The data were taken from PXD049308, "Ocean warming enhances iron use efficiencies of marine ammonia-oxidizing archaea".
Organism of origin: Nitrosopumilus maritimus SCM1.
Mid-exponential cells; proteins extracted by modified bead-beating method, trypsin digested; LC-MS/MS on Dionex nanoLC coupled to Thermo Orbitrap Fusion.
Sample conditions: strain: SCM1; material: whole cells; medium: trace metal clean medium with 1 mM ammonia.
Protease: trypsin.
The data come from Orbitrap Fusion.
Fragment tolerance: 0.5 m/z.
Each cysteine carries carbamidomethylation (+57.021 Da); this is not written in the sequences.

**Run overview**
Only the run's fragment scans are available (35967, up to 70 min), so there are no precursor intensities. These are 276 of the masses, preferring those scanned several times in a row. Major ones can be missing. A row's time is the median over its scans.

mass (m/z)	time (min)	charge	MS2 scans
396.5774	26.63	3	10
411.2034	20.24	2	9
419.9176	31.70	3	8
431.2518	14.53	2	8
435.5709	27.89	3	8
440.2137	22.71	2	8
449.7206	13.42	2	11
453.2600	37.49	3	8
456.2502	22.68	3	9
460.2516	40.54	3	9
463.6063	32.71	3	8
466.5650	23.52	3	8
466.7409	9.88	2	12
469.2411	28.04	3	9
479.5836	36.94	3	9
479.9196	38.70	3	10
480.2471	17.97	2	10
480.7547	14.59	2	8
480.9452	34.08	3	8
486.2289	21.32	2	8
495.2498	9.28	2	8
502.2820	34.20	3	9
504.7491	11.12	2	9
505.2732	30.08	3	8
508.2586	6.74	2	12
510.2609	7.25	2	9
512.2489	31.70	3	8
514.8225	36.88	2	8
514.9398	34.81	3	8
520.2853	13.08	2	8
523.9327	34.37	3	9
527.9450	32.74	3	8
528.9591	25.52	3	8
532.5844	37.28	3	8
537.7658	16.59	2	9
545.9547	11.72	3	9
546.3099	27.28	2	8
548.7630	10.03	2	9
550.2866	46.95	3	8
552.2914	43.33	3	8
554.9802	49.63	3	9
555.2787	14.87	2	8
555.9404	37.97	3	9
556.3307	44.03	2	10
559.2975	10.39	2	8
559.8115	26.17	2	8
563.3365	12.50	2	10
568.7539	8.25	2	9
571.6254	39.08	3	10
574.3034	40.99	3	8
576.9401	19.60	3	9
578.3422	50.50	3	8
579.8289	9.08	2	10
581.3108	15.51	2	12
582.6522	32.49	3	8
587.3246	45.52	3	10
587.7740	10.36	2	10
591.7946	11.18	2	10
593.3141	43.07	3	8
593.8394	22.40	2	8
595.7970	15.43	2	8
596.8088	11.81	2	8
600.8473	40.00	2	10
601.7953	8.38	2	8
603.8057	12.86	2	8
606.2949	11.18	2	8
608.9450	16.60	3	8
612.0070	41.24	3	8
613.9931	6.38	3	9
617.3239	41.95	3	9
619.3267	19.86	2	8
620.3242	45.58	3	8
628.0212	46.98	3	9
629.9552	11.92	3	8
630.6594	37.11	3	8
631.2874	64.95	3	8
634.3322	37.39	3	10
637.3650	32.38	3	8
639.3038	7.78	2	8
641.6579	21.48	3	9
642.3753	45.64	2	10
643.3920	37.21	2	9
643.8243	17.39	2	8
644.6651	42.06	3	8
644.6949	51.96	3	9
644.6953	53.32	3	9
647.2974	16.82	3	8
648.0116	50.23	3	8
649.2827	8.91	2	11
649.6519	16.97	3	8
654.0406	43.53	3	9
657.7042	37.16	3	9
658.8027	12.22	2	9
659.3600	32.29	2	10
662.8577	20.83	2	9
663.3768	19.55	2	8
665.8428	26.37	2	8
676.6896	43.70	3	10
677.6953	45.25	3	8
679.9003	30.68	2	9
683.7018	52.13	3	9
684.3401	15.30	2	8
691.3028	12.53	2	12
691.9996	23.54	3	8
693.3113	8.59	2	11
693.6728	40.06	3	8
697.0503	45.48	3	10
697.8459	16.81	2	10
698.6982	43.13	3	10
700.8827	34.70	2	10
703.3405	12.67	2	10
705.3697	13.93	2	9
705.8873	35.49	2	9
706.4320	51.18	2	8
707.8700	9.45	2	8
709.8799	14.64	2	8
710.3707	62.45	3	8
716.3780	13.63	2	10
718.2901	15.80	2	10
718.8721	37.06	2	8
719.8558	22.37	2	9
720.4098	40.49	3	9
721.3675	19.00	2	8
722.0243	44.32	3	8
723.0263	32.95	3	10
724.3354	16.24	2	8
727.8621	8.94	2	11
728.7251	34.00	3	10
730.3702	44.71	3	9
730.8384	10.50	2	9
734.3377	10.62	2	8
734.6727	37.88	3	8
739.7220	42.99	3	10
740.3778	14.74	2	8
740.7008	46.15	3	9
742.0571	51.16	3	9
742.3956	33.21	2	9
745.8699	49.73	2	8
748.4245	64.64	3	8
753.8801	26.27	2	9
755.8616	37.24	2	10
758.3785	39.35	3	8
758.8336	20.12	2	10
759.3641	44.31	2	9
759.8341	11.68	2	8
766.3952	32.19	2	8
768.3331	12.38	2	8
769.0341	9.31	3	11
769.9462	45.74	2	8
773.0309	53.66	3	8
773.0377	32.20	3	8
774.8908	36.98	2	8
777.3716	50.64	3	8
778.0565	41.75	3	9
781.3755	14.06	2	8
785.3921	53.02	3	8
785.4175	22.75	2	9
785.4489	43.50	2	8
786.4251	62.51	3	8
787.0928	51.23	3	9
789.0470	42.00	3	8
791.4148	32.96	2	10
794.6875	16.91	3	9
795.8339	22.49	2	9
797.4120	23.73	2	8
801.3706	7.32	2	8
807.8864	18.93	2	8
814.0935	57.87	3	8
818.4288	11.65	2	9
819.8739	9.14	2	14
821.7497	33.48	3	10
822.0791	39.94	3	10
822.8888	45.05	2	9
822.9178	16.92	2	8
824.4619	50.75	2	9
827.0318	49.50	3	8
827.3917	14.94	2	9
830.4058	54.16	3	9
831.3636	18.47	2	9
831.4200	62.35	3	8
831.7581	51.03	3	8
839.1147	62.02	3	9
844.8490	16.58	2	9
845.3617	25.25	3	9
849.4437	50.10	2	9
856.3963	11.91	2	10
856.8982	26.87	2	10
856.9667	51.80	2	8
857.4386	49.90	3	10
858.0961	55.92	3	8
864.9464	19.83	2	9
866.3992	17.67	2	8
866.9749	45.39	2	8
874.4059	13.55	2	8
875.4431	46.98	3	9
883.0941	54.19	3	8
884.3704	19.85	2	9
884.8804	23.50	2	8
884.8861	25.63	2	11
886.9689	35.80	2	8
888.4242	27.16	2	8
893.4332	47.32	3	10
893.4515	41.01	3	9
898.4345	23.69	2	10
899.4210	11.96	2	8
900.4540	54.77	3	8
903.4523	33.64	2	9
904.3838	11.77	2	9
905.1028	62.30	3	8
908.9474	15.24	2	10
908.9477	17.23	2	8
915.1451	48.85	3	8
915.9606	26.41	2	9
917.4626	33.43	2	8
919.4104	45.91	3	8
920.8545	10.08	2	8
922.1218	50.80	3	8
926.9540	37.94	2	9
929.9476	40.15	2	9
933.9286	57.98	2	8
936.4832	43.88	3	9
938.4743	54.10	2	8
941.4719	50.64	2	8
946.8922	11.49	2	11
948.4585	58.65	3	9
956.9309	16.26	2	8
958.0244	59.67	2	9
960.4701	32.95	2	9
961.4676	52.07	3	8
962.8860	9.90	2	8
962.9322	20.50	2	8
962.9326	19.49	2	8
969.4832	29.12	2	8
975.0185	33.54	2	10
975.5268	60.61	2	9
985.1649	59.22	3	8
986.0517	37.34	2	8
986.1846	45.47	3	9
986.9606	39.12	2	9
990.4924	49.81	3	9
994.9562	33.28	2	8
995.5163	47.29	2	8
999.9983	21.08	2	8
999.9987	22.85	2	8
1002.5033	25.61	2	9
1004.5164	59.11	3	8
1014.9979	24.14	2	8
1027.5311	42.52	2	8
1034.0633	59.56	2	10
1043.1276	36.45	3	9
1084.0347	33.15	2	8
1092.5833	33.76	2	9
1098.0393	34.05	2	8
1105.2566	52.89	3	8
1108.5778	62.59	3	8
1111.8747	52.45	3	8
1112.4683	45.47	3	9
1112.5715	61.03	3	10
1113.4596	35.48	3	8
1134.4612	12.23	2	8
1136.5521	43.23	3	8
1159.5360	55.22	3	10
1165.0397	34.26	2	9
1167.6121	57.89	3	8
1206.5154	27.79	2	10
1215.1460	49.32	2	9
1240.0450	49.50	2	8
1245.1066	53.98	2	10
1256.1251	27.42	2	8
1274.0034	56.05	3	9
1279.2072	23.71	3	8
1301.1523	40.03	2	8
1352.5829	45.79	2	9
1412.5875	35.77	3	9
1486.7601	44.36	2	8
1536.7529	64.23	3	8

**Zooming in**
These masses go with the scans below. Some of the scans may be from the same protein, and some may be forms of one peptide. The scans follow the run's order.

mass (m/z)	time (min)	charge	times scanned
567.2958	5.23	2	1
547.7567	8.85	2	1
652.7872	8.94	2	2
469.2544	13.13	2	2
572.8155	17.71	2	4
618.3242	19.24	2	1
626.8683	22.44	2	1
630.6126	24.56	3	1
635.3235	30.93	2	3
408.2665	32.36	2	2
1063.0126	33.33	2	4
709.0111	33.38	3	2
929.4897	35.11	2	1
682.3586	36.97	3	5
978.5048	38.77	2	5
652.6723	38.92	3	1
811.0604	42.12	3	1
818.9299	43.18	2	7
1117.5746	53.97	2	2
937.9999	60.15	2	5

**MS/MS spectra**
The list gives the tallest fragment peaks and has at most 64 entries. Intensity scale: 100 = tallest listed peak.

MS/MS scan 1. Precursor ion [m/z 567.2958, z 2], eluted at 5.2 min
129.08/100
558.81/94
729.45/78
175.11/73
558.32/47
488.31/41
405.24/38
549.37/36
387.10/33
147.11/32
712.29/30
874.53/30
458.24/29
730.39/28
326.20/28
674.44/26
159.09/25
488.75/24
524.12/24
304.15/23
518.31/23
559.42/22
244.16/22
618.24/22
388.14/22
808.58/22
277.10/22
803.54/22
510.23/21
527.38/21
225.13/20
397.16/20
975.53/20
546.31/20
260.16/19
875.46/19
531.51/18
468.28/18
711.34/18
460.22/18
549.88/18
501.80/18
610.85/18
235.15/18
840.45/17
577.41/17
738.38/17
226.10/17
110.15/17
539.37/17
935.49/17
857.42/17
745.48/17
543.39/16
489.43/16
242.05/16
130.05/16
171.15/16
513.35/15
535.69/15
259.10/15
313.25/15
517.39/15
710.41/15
Assigned peaks: y1 175.11 | parent-H2O 2+ 558.32 | y8 2+ 488.31 | y7 874.53 | y5 674.44 | b2 159.09 | y2 304.15 | y6 803.54 | y8 975.53 | y4 546.31 | b3 260.16 | y7 13C 875.46 | b5 460.22 | y7-NH3 857.42 | b3-H2O 242.05 | b4-H2O 313.25
Best hit: SATAEKLEER
Reliability: 0.99
Not ruled out: none found

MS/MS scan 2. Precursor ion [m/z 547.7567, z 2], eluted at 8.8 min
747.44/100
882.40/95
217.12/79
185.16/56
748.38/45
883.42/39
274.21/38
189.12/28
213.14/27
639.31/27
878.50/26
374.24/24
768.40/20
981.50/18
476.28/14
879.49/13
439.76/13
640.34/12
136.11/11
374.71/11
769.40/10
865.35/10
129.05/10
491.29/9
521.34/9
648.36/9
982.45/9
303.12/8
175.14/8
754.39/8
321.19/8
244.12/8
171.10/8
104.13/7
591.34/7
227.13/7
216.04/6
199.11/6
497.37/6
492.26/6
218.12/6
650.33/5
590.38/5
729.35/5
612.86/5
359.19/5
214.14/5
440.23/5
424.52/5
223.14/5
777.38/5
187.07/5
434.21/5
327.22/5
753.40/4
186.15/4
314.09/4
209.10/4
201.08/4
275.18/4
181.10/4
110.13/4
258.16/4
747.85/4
Assigned peaks: y7 747.44 | b2 217.12 | a2 189.12 | y8 878.50 | y7 2+ 374.24 | y8 13C 879.49 | y8 2+ 439.76 | y1-H2O 129.05 | y5 521.34 | y3-H2O 303.12 | y3 321.19 | imm(M) 104.13 | b2-H2O 199.11 | y6 650.33 | y7-H2O 729.35 | y4 434.21
Best hit: SEMPESISSK
Reliability: 0.99
Not ruled out: none found

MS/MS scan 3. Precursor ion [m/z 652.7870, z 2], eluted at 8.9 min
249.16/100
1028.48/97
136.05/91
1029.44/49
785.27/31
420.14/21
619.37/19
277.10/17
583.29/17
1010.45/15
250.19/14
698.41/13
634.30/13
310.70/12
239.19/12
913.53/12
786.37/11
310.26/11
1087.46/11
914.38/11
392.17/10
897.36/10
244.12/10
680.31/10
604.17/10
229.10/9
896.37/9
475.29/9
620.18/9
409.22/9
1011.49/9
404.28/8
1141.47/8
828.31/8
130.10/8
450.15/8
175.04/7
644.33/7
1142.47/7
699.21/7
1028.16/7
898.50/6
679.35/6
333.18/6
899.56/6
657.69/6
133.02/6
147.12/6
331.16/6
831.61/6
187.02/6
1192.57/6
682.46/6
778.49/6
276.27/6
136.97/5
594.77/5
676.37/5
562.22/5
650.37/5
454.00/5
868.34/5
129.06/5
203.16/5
Assigned peaks: a2 249.16 | y9 1028.48 | y7 785.27 | y4 420.14 | b2 277.10 | y5 583.29 | y9-H2O 1010.45 | y6 698.41 | y8 913.53 | y7 13C 786.37 | b3 392.17 | y6-H2O 680.31 | y8-NH3 896.37 | y1-NH3 130.10 | y3 333.18 | y1 147.12 | y2 276.27 | b7-NH3 868.34 | y1-H2O 129.06
Best hit: YLDQSDYSGEK
Reliability: 0.99
Not ruled out: none found

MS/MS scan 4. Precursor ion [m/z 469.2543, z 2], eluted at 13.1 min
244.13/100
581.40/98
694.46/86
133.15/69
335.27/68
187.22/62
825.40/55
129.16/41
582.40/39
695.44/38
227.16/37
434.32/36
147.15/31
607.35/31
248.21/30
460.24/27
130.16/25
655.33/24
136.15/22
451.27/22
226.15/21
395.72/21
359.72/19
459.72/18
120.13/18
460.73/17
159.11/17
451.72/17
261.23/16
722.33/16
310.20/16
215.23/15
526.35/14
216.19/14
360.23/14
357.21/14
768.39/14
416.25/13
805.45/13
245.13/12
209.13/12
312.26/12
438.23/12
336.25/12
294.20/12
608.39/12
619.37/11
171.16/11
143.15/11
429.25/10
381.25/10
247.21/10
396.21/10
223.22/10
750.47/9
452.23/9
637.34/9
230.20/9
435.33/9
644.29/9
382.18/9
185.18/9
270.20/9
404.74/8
Assigned peaks: b2 244.13 | y5 581.40 | y6 694.46 | y3 335.27 | y1-H2O 129.16 | y5 13C 582.40 | y6 13C 695.44 | b2-NH3 227.16 | y4 434.32 | y1 147.15 | y2 248.21 | parent-H2O 2+ 460.24 | b2-H2O 226.15 | imm(F) 120.13 | b3 357.21 | y4-H2O 416.25 | y7-NH3 805.45 | y2-H2O 230.20 | y4 13C 435.33
Best hit: DQIFVSTK
Reliability: 0.99
Not ruled out: none found

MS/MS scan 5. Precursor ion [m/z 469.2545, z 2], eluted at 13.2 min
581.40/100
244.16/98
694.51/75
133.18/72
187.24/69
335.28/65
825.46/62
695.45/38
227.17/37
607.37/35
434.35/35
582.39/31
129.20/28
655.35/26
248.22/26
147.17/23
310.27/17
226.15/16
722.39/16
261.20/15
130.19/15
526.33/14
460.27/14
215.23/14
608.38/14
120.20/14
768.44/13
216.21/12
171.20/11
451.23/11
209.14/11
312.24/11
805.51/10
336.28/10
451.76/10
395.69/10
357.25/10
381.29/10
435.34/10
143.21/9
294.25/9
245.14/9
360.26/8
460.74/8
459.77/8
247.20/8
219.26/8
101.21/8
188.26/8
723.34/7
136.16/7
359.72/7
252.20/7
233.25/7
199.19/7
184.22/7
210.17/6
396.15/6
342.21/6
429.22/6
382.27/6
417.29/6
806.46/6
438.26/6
The same precursor as scan 4 and at about the same time. Recurring here: that scan's b2, b3, y1, y2, y3, y4, y5 and y6.
Assigned peaks: y5 581.40 | b2 244.16 | y6 694.51 | y3 335.28 | y6 13C 695.45 | b2-NH3 227.17 | y4 434.35 | y5 13C 582.39 | y1-H2O 129.20 | y2 248.22 | y1 147.17 | b2-H2O 226.15 | parent-H2O 2+ 460.27 | imm(F) 120.20 | y7-NH3 805.51 | b3 357.25 | y4 13C 435.34 | y4-NH3 417.29 | y7-NH3 13C 806.46
Best hit: DQIFVSTK
Reliability: 0.99
Not ruled out: none found

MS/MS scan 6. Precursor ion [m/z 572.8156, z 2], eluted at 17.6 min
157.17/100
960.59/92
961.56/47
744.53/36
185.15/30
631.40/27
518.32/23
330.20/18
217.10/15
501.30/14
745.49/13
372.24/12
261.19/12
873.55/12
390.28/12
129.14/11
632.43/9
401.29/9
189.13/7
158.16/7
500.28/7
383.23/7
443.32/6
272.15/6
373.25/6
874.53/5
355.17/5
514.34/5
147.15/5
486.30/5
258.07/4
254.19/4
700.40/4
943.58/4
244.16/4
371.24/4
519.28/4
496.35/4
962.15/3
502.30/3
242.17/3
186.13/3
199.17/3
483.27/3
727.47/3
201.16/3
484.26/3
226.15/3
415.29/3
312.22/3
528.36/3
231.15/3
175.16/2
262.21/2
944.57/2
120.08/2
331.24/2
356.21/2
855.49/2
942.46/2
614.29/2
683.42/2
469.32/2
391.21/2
Assigned peaks: a2 157.17 | y8 960.59 | y8 13C 961.56 | y6 744.53 | b2 185.15 | y5 631.40 | y4 518.32 | y4-NH3 501.30 | y6 13C 745.49 | y3-H2O 372.24 | y2 261.19 | y7 873.55 | y3 390.28 | y1-H2O 129.14 | y5 13C 632.43 | b4 401.29 | y4-H2O 500.28 | b4-H2O 383.23 | b3 272.15 | y7 13C 874.53 | b5 514.34 | y1 147.15 | b3-H2O 254.19 | y8-NH3 943.58 | y4 13C 519.28 | b5-H2O 496.35 | y4-NH3 13C 502.30 | y8-NH3 13C 944.57 | y7-H2O 855.49 | y8-H2O 942.46 | y3 13C 391.21
Best hit: AISELIQENK
Reliability: 0.99
Not ruled out: none found

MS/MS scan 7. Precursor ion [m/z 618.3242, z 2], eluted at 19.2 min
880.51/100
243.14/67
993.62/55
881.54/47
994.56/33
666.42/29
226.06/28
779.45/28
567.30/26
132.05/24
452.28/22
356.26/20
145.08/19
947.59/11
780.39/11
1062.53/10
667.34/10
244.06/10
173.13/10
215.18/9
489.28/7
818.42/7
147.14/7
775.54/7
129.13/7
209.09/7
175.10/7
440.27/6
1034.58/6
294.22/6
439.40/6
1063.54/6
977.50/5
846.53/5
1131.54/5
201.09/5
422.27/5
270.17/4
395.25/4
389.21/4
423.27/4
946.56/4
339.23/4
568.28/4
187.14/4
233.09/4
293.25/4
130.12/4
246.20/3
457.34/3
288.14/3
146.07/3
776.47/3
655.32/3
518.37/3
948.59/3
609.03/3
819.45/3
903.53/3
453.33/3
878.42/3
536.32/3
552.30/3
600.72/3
Assigned peaks: y7 880.51 | b2 243.14 | y8 993.62 | y7 13C 881.54 | y8 13C 994.56 | y5 666.42 | b2-NH3 226.06 | y6 779.45 | y4 567.30 | y3 452.28 | b3 356.26 | b8 947.59 | y6 13C 780.39 | y5 13C 667.34 | a2 215.18 | y1 175.10 | b4-NH3 440.27 | b4-H2O 439.40 | b3-NH3 339.23 | y4 13C 568.28 | b4 457.34 | b8 13C 948.59 | y3 13C 453.33
Best hit: NQITLVDYNR
Reliability: 0.99
Not ruled out: none found

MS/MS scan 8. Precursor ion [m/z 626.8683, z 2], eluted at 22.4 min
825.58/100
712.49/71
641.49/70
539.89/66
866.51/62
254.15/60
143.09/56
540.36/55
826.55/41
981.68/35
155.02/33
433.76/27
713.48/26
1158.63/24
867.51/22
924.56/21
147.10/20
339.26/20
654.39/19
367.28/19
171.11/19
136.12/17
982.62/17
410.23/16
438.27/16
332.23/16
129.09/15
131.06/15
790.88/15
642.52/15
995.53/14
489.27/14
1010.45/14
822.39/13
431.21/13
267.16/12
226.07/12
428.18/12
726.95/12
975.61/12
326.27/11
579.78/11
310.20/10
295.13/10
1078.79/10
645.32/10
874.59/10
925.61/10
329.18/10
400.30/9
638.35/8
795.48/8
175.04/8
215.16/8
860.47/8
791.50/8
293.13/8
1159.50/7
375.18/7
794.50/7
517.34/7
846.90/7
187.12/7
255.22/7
Assigned peaks: y8 825.58 | y7 712.49 | y6 641.49 | y11 2+ 539.89 | b3-H2O 254.15 | y8 13C 826.55 | y10 981.68 | y7 13C 713.48 | y9 924.56 | a2 or y1 147.10 | y10 13C 982.62 | b5-H2O 410.23 | y3 332.23 | y6 13C 642.52 | b9 822.39 | y4 431.21 | b5 428.18 | y11 1078.79 | y9 13C 925.61 | b4 329.18 | a5 400.30 | b2 175.04 | a9 794.50
Best hit: SSPGVIAPLVGQK
Reliability: 0.99
Not ruled out: none found

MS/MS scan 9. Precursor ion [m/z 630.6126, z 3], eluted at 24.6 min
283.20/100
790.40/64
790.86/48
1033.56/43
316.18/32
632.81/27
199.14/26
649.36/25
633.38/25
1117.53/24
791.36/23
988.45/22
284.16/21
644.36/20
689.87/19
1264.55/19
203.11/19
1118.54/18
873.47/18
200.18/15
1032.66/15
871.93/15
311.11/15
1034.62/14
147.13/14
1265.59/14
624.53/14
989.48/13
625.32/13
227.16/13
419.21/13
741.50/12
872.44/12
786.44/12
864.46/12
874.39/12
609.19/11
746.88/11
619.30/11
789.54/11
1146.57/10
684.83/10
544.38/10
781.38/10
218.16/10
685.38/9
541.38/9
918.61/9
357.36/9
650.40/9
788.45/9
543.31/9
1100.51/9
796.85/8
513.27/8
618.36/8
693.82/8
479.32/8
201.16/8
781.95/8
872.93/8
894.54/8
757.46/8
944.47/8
Assigned peaks: a2 283.20 | y14 2+ 790.40 | y11 2+ 632.81 | y6 649.36 | y10 1117.53 | y9 988.45 | y11 1264.55 | y10 13C 1118.54 | y8 873.47 | y15 2+ 871.93 | b2 311.11 | y1 147.13 | y11 13C 1265.59 | y9 13C 989.48 | y4 419.21 | y7 786.44 | y8 13C 874.39 | y13 2+ 746.88 | y2 218.16 | y6 13C 650.40 | y10-NH3 1100.51 | b4 513.27
Best hit: FYSDLFEDSHTESNAK
Reliability: 0.99
Not ruled out: none found

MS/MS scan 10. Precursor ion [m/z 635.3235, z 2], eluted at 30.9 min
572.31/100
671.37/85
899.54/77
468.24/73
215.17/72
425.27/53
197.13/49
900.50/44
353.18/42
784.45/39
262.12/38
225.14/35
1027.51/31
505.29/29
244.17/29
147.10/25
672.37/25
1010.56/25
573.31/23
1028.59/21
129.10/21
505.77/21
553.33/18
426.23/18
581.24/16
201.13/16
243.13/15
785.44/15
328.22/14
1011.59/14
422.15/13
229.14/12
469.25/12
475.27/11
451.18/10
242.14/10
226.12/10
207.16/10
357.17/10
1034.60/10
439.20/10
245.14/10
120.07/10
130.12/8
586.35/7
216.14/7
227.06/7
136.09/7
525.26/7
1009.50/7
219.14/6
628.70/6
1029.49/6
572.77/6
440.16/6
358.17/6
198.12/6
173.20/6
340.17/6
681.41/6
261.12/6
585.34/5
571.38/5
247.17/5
Assigned peaks: y4 572.31 | y5 671.37 | y7 899.54 | b4-H2O 468.24 | a2 215.17 | y3 425.27 | y7 13C 900.50 | b3-H2O 353.18 | y6 784.45 | y2 262.12 | b2-H2O 225.14 | y8 1027.51 | y2-H2O 244.17 | y1 147.10 | y5 13C 672.37 | y8-NH3 1010.56 | y8 13C 1028.59 | y1-H2O 129.10 | y3 13C 426.23 | b5-H2O 581.24 | b2 243.13 | y6 13C 785.44 | y8-NH3 13C 1011.59 | imm(F) 120.07 | imm(Y) 136.09 | y8-H2O 1009.50 | b6-NH3 681.41
Best hit: ELQDIVFYDK
Reliability: 0.99
Not ruled out: none found

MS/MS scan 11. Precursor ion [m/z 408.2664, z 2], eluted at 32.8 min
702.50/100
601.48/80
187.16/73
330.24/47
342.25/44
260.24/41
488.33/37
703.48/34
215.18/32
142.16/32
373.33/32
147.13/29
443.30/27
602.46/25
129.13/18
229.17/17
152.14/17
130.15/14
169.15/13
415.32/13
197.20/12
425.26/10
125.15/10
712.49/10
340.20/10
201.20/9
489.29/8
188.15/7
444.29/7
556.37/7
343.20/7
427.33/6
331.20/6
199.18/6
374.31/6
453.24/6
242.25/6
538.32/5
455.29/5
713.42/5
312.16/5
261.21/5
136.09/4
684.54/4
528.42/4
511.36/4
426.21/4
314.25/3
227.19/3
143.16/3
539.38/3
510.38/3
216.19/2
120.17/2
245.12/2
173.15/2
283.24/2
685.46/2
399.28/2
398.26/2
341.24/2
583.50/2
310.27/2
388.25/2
Assigned peaks: y6 702.50 | y5 601.48 | a2 187.16 | y2 260.24 | y4 488.33 | y6 13C 703.48 | b2 215.18 | y3 373.33 | y1 147.13 | b4 443.30 | y5 13C 602.46 | y1-H2O 129.13 | a4 415.32 | b2-H2O 197.20 | b4-H2O 425.26 | y4 13C 489.29 | b4 13C 444.29 | b5 556.37 | y3 13C 374.31 | y2-H2O 242.25 | b5-H2O 538.32 | y6-H2O 684.54 | a5 528.42 | b4-H2O 13C 426.21 | y5-H2O 583.50 | b3-H2O 310.27
Best hit: LTLDLLK
Reliability: 0.98
Not ruled out: none found

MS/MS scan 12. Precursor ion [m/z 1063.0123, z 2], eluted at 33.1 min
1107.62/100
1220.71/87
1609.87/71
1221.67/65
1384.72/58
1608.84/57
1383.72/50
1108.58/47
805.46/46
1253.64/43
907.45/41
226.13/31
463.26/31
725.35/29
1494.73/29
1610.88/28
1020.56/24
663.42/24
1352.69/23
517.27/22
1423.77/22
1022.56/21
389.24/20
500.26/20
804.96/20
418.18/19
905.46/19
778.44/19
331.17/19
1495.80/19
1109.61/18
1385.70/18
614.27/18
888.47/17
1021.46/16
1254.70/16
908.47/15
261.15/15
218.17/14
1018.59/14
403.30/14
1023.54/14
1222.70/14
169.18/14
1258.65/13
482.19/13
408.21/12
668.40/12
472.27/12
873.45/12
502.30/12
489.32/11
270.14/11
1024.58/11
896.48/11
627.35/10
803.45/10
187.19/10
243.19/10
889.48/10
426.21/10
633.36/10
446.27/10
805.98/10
Assigned peaks: y10 1107.62 | y11 1220.71 | y14 13C 1609.87 | y11 13C 1221.67 | y14 1608.84 | y12 1383.72 | y10 13C 1108.58 | y8 907.45 | y4 463.26 | b7-NH3 725.35 | y13-NH3 1494.73 | y9 1020.56 | y6 663.42 | b5 517.27 | b5-NH3 500.26 | y14 2+ 804.96 | b8 905.46 | y7 778.44 | y3-H2O 331.17 | y13-NH3 13C 1495.80 | b6 614.27 | b8-NH3 888.47 | y9 13C 1021.46 | y8 13C 908.47 | y2 218.17 | b9 1018.59 | b4 403.30 | b2-H2O 169.18 | a5 489.32 | b3-H2O 270.14 | b2 187.19 | y4-NH3 446.27
Best hit: VSTDNPQYLSLEDTVNMAK
Reliability: 0.99
Not ruled out: none found

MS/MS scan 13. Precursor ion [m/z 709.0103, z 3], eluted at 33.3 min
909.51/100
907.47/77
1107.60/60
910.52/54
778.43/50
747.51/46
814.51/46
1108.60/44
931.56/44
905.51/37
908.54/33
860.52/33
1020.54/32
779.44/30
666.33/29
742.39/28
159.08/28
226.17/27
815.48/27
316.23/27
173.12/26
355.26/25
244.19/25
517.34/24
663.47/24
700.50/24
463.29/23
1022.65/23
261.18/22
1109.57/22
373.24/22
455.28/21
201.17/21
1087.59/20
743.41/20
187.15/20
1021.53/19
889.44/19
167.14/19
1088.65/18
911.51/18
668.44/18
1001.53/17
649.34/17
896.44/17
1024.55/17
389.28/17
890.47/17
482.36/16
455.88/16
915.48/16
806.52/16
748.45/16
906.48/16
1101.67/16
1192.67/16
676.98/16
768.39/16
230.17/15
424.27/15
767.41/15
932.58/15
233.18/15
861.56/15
Same neutral mass as scan 12, at another charge and at about the same time. Shared peaks include scan 12's b5, b8, y4, y6, y7, y8, y9 and y10.
Assigned peaks: y8 907.47 | y10 1107.60 | y7 778.43 | y10 13C 1108.60 | b8 905.51 | y8 13C 908.54 | y9 1020.54 | y7 13C 779.44 | b7 742.39 | a2 159.08 | b5 517.34 | y6 663.47 | y4 463.29 | y2-NH3 201.17 | b10-H2O 1087.59 | b2 187.15 | y9 13C 1021.53 | b8 13C 906.48
Best hit: VSTDNPQYLSLEDTVNMAK
Reliability: 0.99
Not ruled out: none found

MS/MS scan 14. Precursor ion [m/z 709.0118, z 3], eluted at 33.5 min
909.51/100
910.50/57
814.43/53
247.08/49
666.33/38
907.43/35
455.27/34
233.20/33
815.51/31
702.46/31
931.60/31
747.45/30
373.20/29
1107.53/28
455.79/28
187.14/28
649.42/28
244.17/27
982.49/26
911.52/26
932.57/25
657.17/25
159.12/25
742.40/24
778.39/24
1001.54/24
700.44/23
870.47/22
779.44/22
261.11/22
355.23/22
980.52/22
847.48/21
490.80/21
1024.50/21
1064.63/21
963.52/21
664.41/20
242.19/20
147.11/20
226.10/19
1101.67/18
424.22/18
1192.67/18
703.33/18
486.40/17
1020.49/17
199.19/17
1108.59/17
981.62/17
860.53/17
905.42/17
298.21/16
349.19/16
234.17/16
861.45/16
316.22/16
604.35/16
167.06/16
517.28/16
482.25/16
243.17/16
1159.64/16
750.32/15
Same neutral mass as scan 12, in a different charge state and at about the same time. The peaks in common include that scan's b2, b5, b8, y7, y8, y9 and y10.
Assigned peaks: y8 907.43 | y10 1107.53 | b2 187.14 | a2 159.12 | b7 742.40 | y7 778.39 | y1 147.11 | y9 1020.49 | y10 13C 1108.59 | b8 905.42 | y3 349.19 | b5 517.28
Best hit: VSTDNPQYLSLEDTVNMAK
Reliability: 0.99
Not ruled out: none found

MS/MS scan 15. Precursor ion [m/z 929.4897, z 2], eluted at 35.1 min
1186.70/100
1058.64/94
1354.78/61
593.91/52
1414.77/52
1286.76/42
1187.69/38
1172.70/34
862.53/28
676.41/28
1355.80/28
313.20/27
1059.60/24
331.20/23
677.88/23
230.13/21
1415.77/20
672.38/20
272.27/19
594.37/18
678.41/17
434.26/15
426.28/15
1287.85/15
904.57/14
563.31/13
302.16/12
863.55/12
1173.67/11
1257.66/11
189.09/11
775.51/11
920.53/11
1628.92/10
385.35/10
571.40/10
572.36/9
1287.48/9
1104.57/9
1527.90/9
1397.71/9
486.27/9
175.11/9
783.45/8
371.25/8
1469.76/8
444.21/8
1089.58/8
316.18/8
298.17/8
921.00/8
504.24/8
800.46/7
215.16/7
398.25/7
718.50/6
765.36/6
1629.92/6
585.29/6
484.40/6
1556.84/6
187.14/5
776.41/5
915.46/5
Assigned peaks: y10 1058.64 | y13 1414.77 | y12 1286.76 | y11 1172.70 | y8 862.53 | y6 676.41 | b3-H2O 313.20 | y10 13C 1059.60 | b3 331.20 | b2 230.13 | y13 13C 1415.77 | y4 434.26 | b4-H2O 426.28 | y5 563.31 | y8 13C 863.55 | y11 13C 1173.67 | y7 775.51 | parent-H2O 2+ 920.53 | y15 1628.92 | b5 572.36 | y14 1527.90 | y13-NH3 1397.71 | y1 175.11 | b7-NH3 783.45 | b4 444.21 | b7 800.46 | y15 13C 1629.92 | y7 13C 776.41
Best hit: TQTIQNNPVSVLESATR
Reliability: 0.99
Not ruled out: none found

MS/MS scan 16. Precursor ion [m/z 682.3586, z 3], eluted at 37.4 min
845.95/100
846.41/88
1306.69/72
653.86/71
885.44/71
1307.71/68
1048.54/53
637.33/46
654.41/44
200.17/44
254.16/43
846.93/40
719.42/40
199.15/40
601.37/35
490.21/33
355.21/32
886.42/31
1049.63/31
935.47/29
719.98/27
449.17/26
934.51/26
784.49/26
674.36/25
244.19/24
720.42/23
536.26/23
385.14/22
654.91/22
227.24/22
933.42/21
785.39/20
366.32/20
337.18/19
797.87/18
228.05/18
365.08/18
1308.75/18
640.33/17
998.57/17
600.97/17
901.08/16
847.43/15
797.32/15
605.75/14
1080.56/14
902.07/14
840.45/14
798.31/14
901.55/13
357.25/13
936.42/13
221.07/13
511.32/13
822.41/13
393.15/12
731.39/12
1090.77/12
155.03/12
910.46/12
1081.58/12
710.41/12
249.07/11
Assigned peaks: y15 2+ 845.95 | y7 846.41 | y11 1306.69 | y11 2+ 653.86 | y11 13C 1307.71 | y12 2+ 719.42 | a2 199.15 | y4 490.21 | b3 355.21 | b2 227.24 | y8 933.42 | y6 2+ 366.32 | b3-H2O 337.18 | y14 2+ 797.87 | y16-H2O 2+ 901.08 | y10 2+ 605.75 | y9 1080.56 | y3 393.15 | y6 731.39 | y9 13C 1081.58 | y12-H2O 2+ 710.41
Best hit: LLQPGVMPEFSDLKPSMR
Reliability: 0.99
Not ruled out: none found

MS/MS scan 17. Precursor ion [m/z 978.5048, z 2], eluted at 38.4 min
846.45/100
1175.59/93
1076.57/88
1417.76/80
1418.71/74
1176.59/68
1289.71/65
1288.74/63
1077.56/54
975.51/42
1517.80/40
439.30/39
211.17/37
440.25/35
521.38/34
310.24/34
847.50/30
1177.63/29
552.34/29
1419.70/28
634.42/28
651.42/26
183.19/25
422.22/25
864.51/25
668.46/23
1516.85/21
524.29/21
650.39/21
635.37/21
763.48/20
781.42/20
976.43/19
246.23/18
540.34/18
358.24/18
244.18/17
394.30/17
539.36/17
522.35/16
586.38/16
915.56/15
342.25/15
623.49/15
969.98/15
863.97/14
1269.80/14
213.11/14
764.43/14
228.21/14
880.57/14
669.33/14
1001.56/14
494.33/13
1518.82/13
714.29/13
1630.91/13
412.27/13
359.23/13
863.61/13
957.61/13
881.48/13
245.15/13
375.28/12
Assigned peaks: y7 846.45 | y10 1175.59 | y9 1076.57 | y12 1417.76 | y12 13C 1418.71 | y10 13C 1176.59 | y11 1288.74 | y9 13C 1077.56 | y8 975.51 | b6-H2O 521.38 | y7 13C 847.50 | y5 634.42 | b7-NH3 651.42 | b5-H2O 422.22 | b7 668.46 | y13 1516.85 | b7-H2O 650.39 | b8-H2O 763.48 | b8 781.42 | y8 13C 976.43 | y3 358.24 | y2 244.18 | b6 539.36 | b6-H2O 13C 522.35 | y15 2+ 863.97 | b3-NH3 213.11 | b9 880.57 | a5 412.27
Best hit: AGTPLVEIVTEPDFENPK
Reliability: 0.99
Not ruled out: none found

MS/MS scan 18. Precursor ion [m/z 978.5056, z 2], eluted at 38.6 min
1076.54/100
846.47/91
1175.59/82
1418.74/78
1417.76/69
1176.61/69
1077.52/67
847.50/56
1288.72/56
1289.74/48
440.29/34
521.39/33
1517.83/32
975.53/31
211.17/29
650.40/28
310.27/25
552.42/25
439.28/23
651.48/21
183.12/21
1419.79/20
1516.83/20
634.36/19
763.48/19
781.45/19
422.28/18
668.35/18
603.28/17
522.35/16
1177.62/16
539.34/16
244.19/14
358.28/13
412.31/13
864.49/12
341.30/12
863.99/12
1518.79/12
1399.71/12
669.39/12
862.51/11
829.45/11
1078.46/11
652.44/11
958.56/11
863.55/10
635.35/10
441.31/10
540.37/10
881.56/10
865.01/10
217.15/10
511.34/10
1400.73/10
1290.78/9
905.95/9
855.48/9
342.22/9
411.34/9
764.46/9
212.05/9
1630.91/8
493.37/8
The same precursor as scan 17 and at about the same time. Recurring here: scan 17's y7, y8, y9, y10, y11, y12, y13 and y15 2+.
Assigned peaks: y9 1076.54 | y7 846.47 | y10 1175.59 | y12 1417.76 | y10 13C 1176.61 | y9 13C 1077.52 | y7 13C 847.50 | y11 1288.72 | y11 13C 1289.74 | b5 440.29 | b6-H2O 521.39 | y8 975.53 | b7-H2O 650.40 | y13 1516.83 | y5 634.36 | b8-H2O 763.48 | b8 781.45 | b5-H2O 422.28 | b7 668.35 | b6-H2O 13C 522.35 | b6 539.34 | y2 244.19 | y3 358.28 | a5 412.31 | y3-NH3 341.30 | y15 2+ 863.99 | y12-H2O 1399.71 | b9-H2O 862.51 | y7-NH3 829.45 | y8-NH3 958.56 | y5 13C 635.35 | b5 13C 441.31 | a6 511.34 | b8-H2O 13C 764.46
Best hit: AGTPLVEIVTEPDFENPK
Reliability: 0.99
Not ruled out: none found

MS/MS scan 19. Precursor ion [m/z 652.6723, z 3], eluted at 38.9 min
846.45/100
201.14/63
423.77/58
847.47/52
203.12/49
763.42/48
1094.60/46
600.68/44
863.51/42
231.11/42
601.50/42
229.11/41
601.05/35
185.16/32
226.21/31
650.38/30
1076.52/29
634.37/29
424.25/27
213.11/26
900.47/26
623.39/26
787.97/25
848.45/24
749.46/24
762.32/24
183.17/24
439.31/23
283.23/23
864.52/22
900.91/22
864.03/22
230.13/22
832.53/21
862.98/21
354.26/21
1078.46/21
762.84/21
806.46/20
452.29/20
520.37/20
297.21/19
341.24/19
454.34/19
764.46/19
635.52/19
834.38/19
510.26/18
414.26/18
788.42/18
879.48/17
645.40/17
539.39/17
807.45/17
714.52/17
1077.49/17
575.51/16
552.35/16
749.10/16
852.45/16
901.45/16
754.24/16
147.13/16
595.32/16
Same neutral mass as scan 17, at another charge and at about the same time. Recurring here: scan 17's b6, y5, y7, y9 and y15 2+.
Assigned peaks: y7 846.45 | y7 2+ 423.77 | y7 13C 847.47 | b8-H2O 763.42 | y2-H2O 226.21 | b7-H2O 650.38 | y9 1076.52 | y5 634.37 | y6 749.46 | y15 2+ 864.03 | y3-NH3 341.24 | b8-H2O 13C 764.46 | b6 539.39 | y9 13C 1077.49 | y1 147.13
Best hit: AGTPLVEIVTEPDFENPK
Reliability: 0.90
Not ruled out: none found

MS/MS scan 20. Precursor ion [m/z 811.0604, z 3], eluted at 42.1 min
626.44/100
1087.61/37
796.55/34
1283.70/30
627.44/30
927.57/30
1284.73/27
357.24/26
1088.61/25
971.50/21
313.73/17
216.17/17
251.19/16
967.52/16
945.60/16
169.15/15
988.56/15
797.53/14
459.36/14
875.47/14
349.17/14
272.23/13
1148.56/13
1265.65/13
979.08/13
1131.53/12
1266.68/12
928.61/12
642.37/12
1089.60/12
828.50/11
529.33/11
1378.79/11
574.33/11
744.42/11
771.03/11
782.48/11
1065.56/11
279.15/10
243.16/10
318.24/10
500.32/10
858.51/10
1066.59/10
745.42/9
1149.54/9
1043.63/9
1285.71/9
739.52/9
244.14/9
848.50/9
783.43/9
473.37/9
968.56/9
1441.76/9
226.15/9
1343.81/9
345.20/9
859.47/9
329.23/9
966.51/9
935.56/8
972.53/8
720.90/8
Assigned peaks: y6 626.44 | y10 1087.61 | y8 796.55 | y12 1283.70 | y6 13C 627.44 | y9 927.57 | y12 13C 1284.73 | y10 13C 1088.61 | b8-NH3 or b17-H2O 2+ 971.50 | y6 2+ 313.73 | b8 988.56 | y8 13C 797.53 | b7 875.47 | y2 272.23 | b9 1148.56 | b9-NH3 1131.53 | y9 13C 928.61 | y12 2+ 642.37 | y5 529.33 | b4-H2O 500.32 | b9 13C 1149.54 | y7 739.52
Best hit: QFEINENICPVCMGLPGSLPR
Reliability: 0.99
Not ruled out: none found

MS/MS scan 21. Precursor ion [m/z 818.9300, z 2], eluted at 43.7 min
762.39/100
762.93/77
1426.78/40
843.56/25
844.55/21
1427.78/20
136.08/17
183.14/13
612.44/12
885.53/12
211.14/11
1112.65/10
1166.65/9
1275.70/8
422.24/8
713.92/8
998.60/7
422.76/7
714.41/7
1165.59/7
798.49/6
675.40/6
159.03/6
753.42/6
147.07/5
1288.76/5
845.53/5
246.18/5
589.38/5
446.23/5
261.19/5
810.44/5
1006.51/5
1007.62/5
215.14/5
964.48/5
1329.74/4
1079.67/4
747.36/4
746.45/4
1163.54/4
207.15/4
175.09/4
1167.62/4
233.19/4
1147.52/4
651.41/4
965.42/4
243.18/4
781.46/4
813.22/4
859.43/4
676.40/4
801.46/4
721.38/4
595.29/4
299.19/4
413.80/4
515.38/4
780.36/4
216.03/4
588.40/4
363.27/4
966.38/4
Assigned peaks: y13 2+ 762.39 | y12 1426.78 | y12 13C 1427.78 | imm(Y) 136.08 | a2 183.14 | b2 211.14 | y10 1166.65 | y12 2+ 713.92 | y1 147.07 | y2 246.18 | y4 446.23 | y8 964.48 | y11 1329.74 | y9 1079.67 | a10 1163.54 | y10 13C 1167.62
Best hit: IPPYSDEEFLSLVK
Reliability: 0.99
Not ruled out: none found

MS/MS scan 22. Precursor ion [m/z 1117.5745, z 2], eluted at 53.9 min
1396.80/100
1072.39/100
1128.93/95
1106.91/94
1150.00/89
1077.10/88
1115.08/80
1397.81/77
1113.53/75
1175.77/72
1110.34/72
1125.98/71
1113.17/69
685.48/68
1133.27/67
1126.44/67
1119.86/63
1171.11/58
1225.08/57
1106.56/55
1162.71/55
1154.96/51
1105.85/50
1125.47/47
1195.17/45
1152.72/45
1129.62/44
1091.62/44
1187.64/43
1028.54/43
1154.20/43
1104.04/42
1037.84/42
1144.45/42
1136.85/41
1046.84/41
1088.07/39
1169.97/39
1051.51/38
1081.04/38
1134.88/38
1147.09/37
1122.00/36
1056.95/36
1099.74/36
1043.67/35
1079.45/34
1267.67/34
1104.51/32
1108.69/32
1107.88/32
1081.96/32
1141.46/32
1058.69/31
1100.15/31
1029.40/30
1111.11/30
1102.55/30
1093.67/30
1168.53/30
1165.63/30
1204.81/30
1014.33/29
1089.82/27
Assigned peaks: y12 1396.80 | y12 13C 1397.81 | y10 1113.53 | y6 685.48 | parent-H2O 2+ 1108.69 | a9 1093.67 | y9 1014.33
Best hit: YFLEGDIPWVTIDPAIQEK
Reliability: 0.60
Not ruled out: none of these - 0.40

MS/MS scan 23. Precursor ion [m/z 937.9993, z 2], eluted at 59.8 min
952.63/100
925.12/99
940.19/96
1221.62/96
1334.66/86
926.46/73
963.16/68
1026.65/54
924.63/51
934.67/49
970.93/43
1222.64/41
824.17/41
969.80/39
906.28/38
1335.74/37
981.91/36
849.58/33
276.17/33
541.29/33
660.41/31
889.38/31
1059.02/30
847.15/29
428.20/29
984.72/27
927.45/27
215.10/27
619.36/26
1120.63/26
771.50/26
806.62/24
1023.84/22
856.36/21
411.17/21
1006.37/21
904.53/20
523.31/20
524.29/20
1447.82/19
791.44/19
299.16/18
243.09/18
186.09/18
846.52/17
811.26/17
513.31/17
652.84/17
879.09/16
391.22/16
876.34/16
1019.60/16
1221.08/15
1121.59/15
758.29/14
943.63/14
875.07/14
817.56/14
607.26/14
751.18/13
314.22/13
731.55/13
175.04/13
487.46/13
Assigned peaks: y11 1221.62 | y12 1334.66 | y11 13C 1222.64 | y12 13C 1335.74 | y2 276.17 | b5 541.29 | y6 660.41 | b4 428.20 | a2 215.10 | y10 1120.63 | b8 856.36 | b4-NH3 411.17 | y8 904.53 | b5-H2O 523.31 | y13 1447.82 | y7 791.44 | b2 243.09 | a5 513.31 | y3 391.22 | y9 1019.60 | y10 13C 1121.59 | b3 314.22 | y1 175.04
Best hit: EIANIITTDLMGLVDTR
Reliability: 0.99
Not ruled out: none found

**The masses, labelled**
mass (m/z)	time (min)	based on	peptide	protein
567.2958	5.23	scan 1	SATAEKLEER	Uncharacterized protein (A9A1F8)
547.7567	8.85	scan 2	SEMPESISSK	gatB
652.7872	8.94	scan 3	YLDQSDYSGEK	Uncharacterized protein (A9A1F8)
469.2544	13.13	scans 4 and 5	DQIFVSTK	Aldo/keto reductase (A9A2C2)
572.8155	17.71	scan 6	AISELIQENK	Aldo/keto reductase (A9A2C2)
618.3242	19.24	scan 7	NQITLVDYNR	gatB
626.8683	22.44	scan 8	SSPGVIAPLVGQK	Aldo/keto reductase (A9A2C2)
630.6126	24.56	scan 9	FYSDLFEDSHTESNAK	gatB
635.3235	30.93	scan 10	ELQDIVFYDK	6-pyruvoyl tetrahydropterin synthase (A9A4R1)
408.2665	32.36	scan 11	LTLDLLK	gatB
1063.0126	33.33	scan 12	VSTDNPQYLSLEDTVNMAK	Aldo/keto reductase (A9A2C2)
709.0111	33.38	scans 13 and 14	VSTDNPQYLSLEDTVNMAK	Aldo/keto reductase (A9A2C2)
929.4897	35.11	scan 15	TQTIQNNPVSVLESATR	Aldo/keto reductase (A9A2C2)
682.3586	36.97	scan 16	LLQPGVMPEFSDLKPSMR	Aldo/keto reductase (A9A2C2)
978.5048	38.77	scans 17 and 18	AGTPLVEIVTEPDFENPK	gatB
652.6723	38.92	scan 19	AGTPLVEIVTEPDFENPK	gatB
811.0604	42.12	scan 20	QFEINENICPVCMGLPGSLPR	gatB
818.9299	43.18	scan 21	IPPYSDEEFLSLVK	Aldo/keto reductase (A9A2C2)
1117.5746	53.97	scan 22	YFLEGDIPWVTIDPAIQEK (uncertain)	gatB, if the peptide is right
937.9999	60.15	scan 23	EIANIITTDLMGLVDTR	gatB

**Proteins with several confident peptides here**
- Scans 1 and 3: 2 peptides of Uncharacterized protein (Nmar_1241, A9A1F8). These scans cover residues 69-78 and 175-185 of its 317 residues.
- Scans 2, 7, 9, 11, 17, 18, 19, 20 and 23: 7 peptides of Aspartyl/glutamyl-tRNA(Asn/Gln) amidotransferase subunit B (gatB, A9A1C9). These scans cover residues 29-49, 138-165, 287-296, 319-351 and 457-463 of its 467 residues. Scan 22 may belong here too.
- Scans 4, 5, 6, 8, 12, 13, 14, 15, 16 and 21: 7 peptides of Aldo/keto reductase (Nmar_0937, A9A2C2). These scans cover residues 86-95, 99-106, 221-239, 267-283, 299-316, 323-335 and 349-362 of its 366 residues.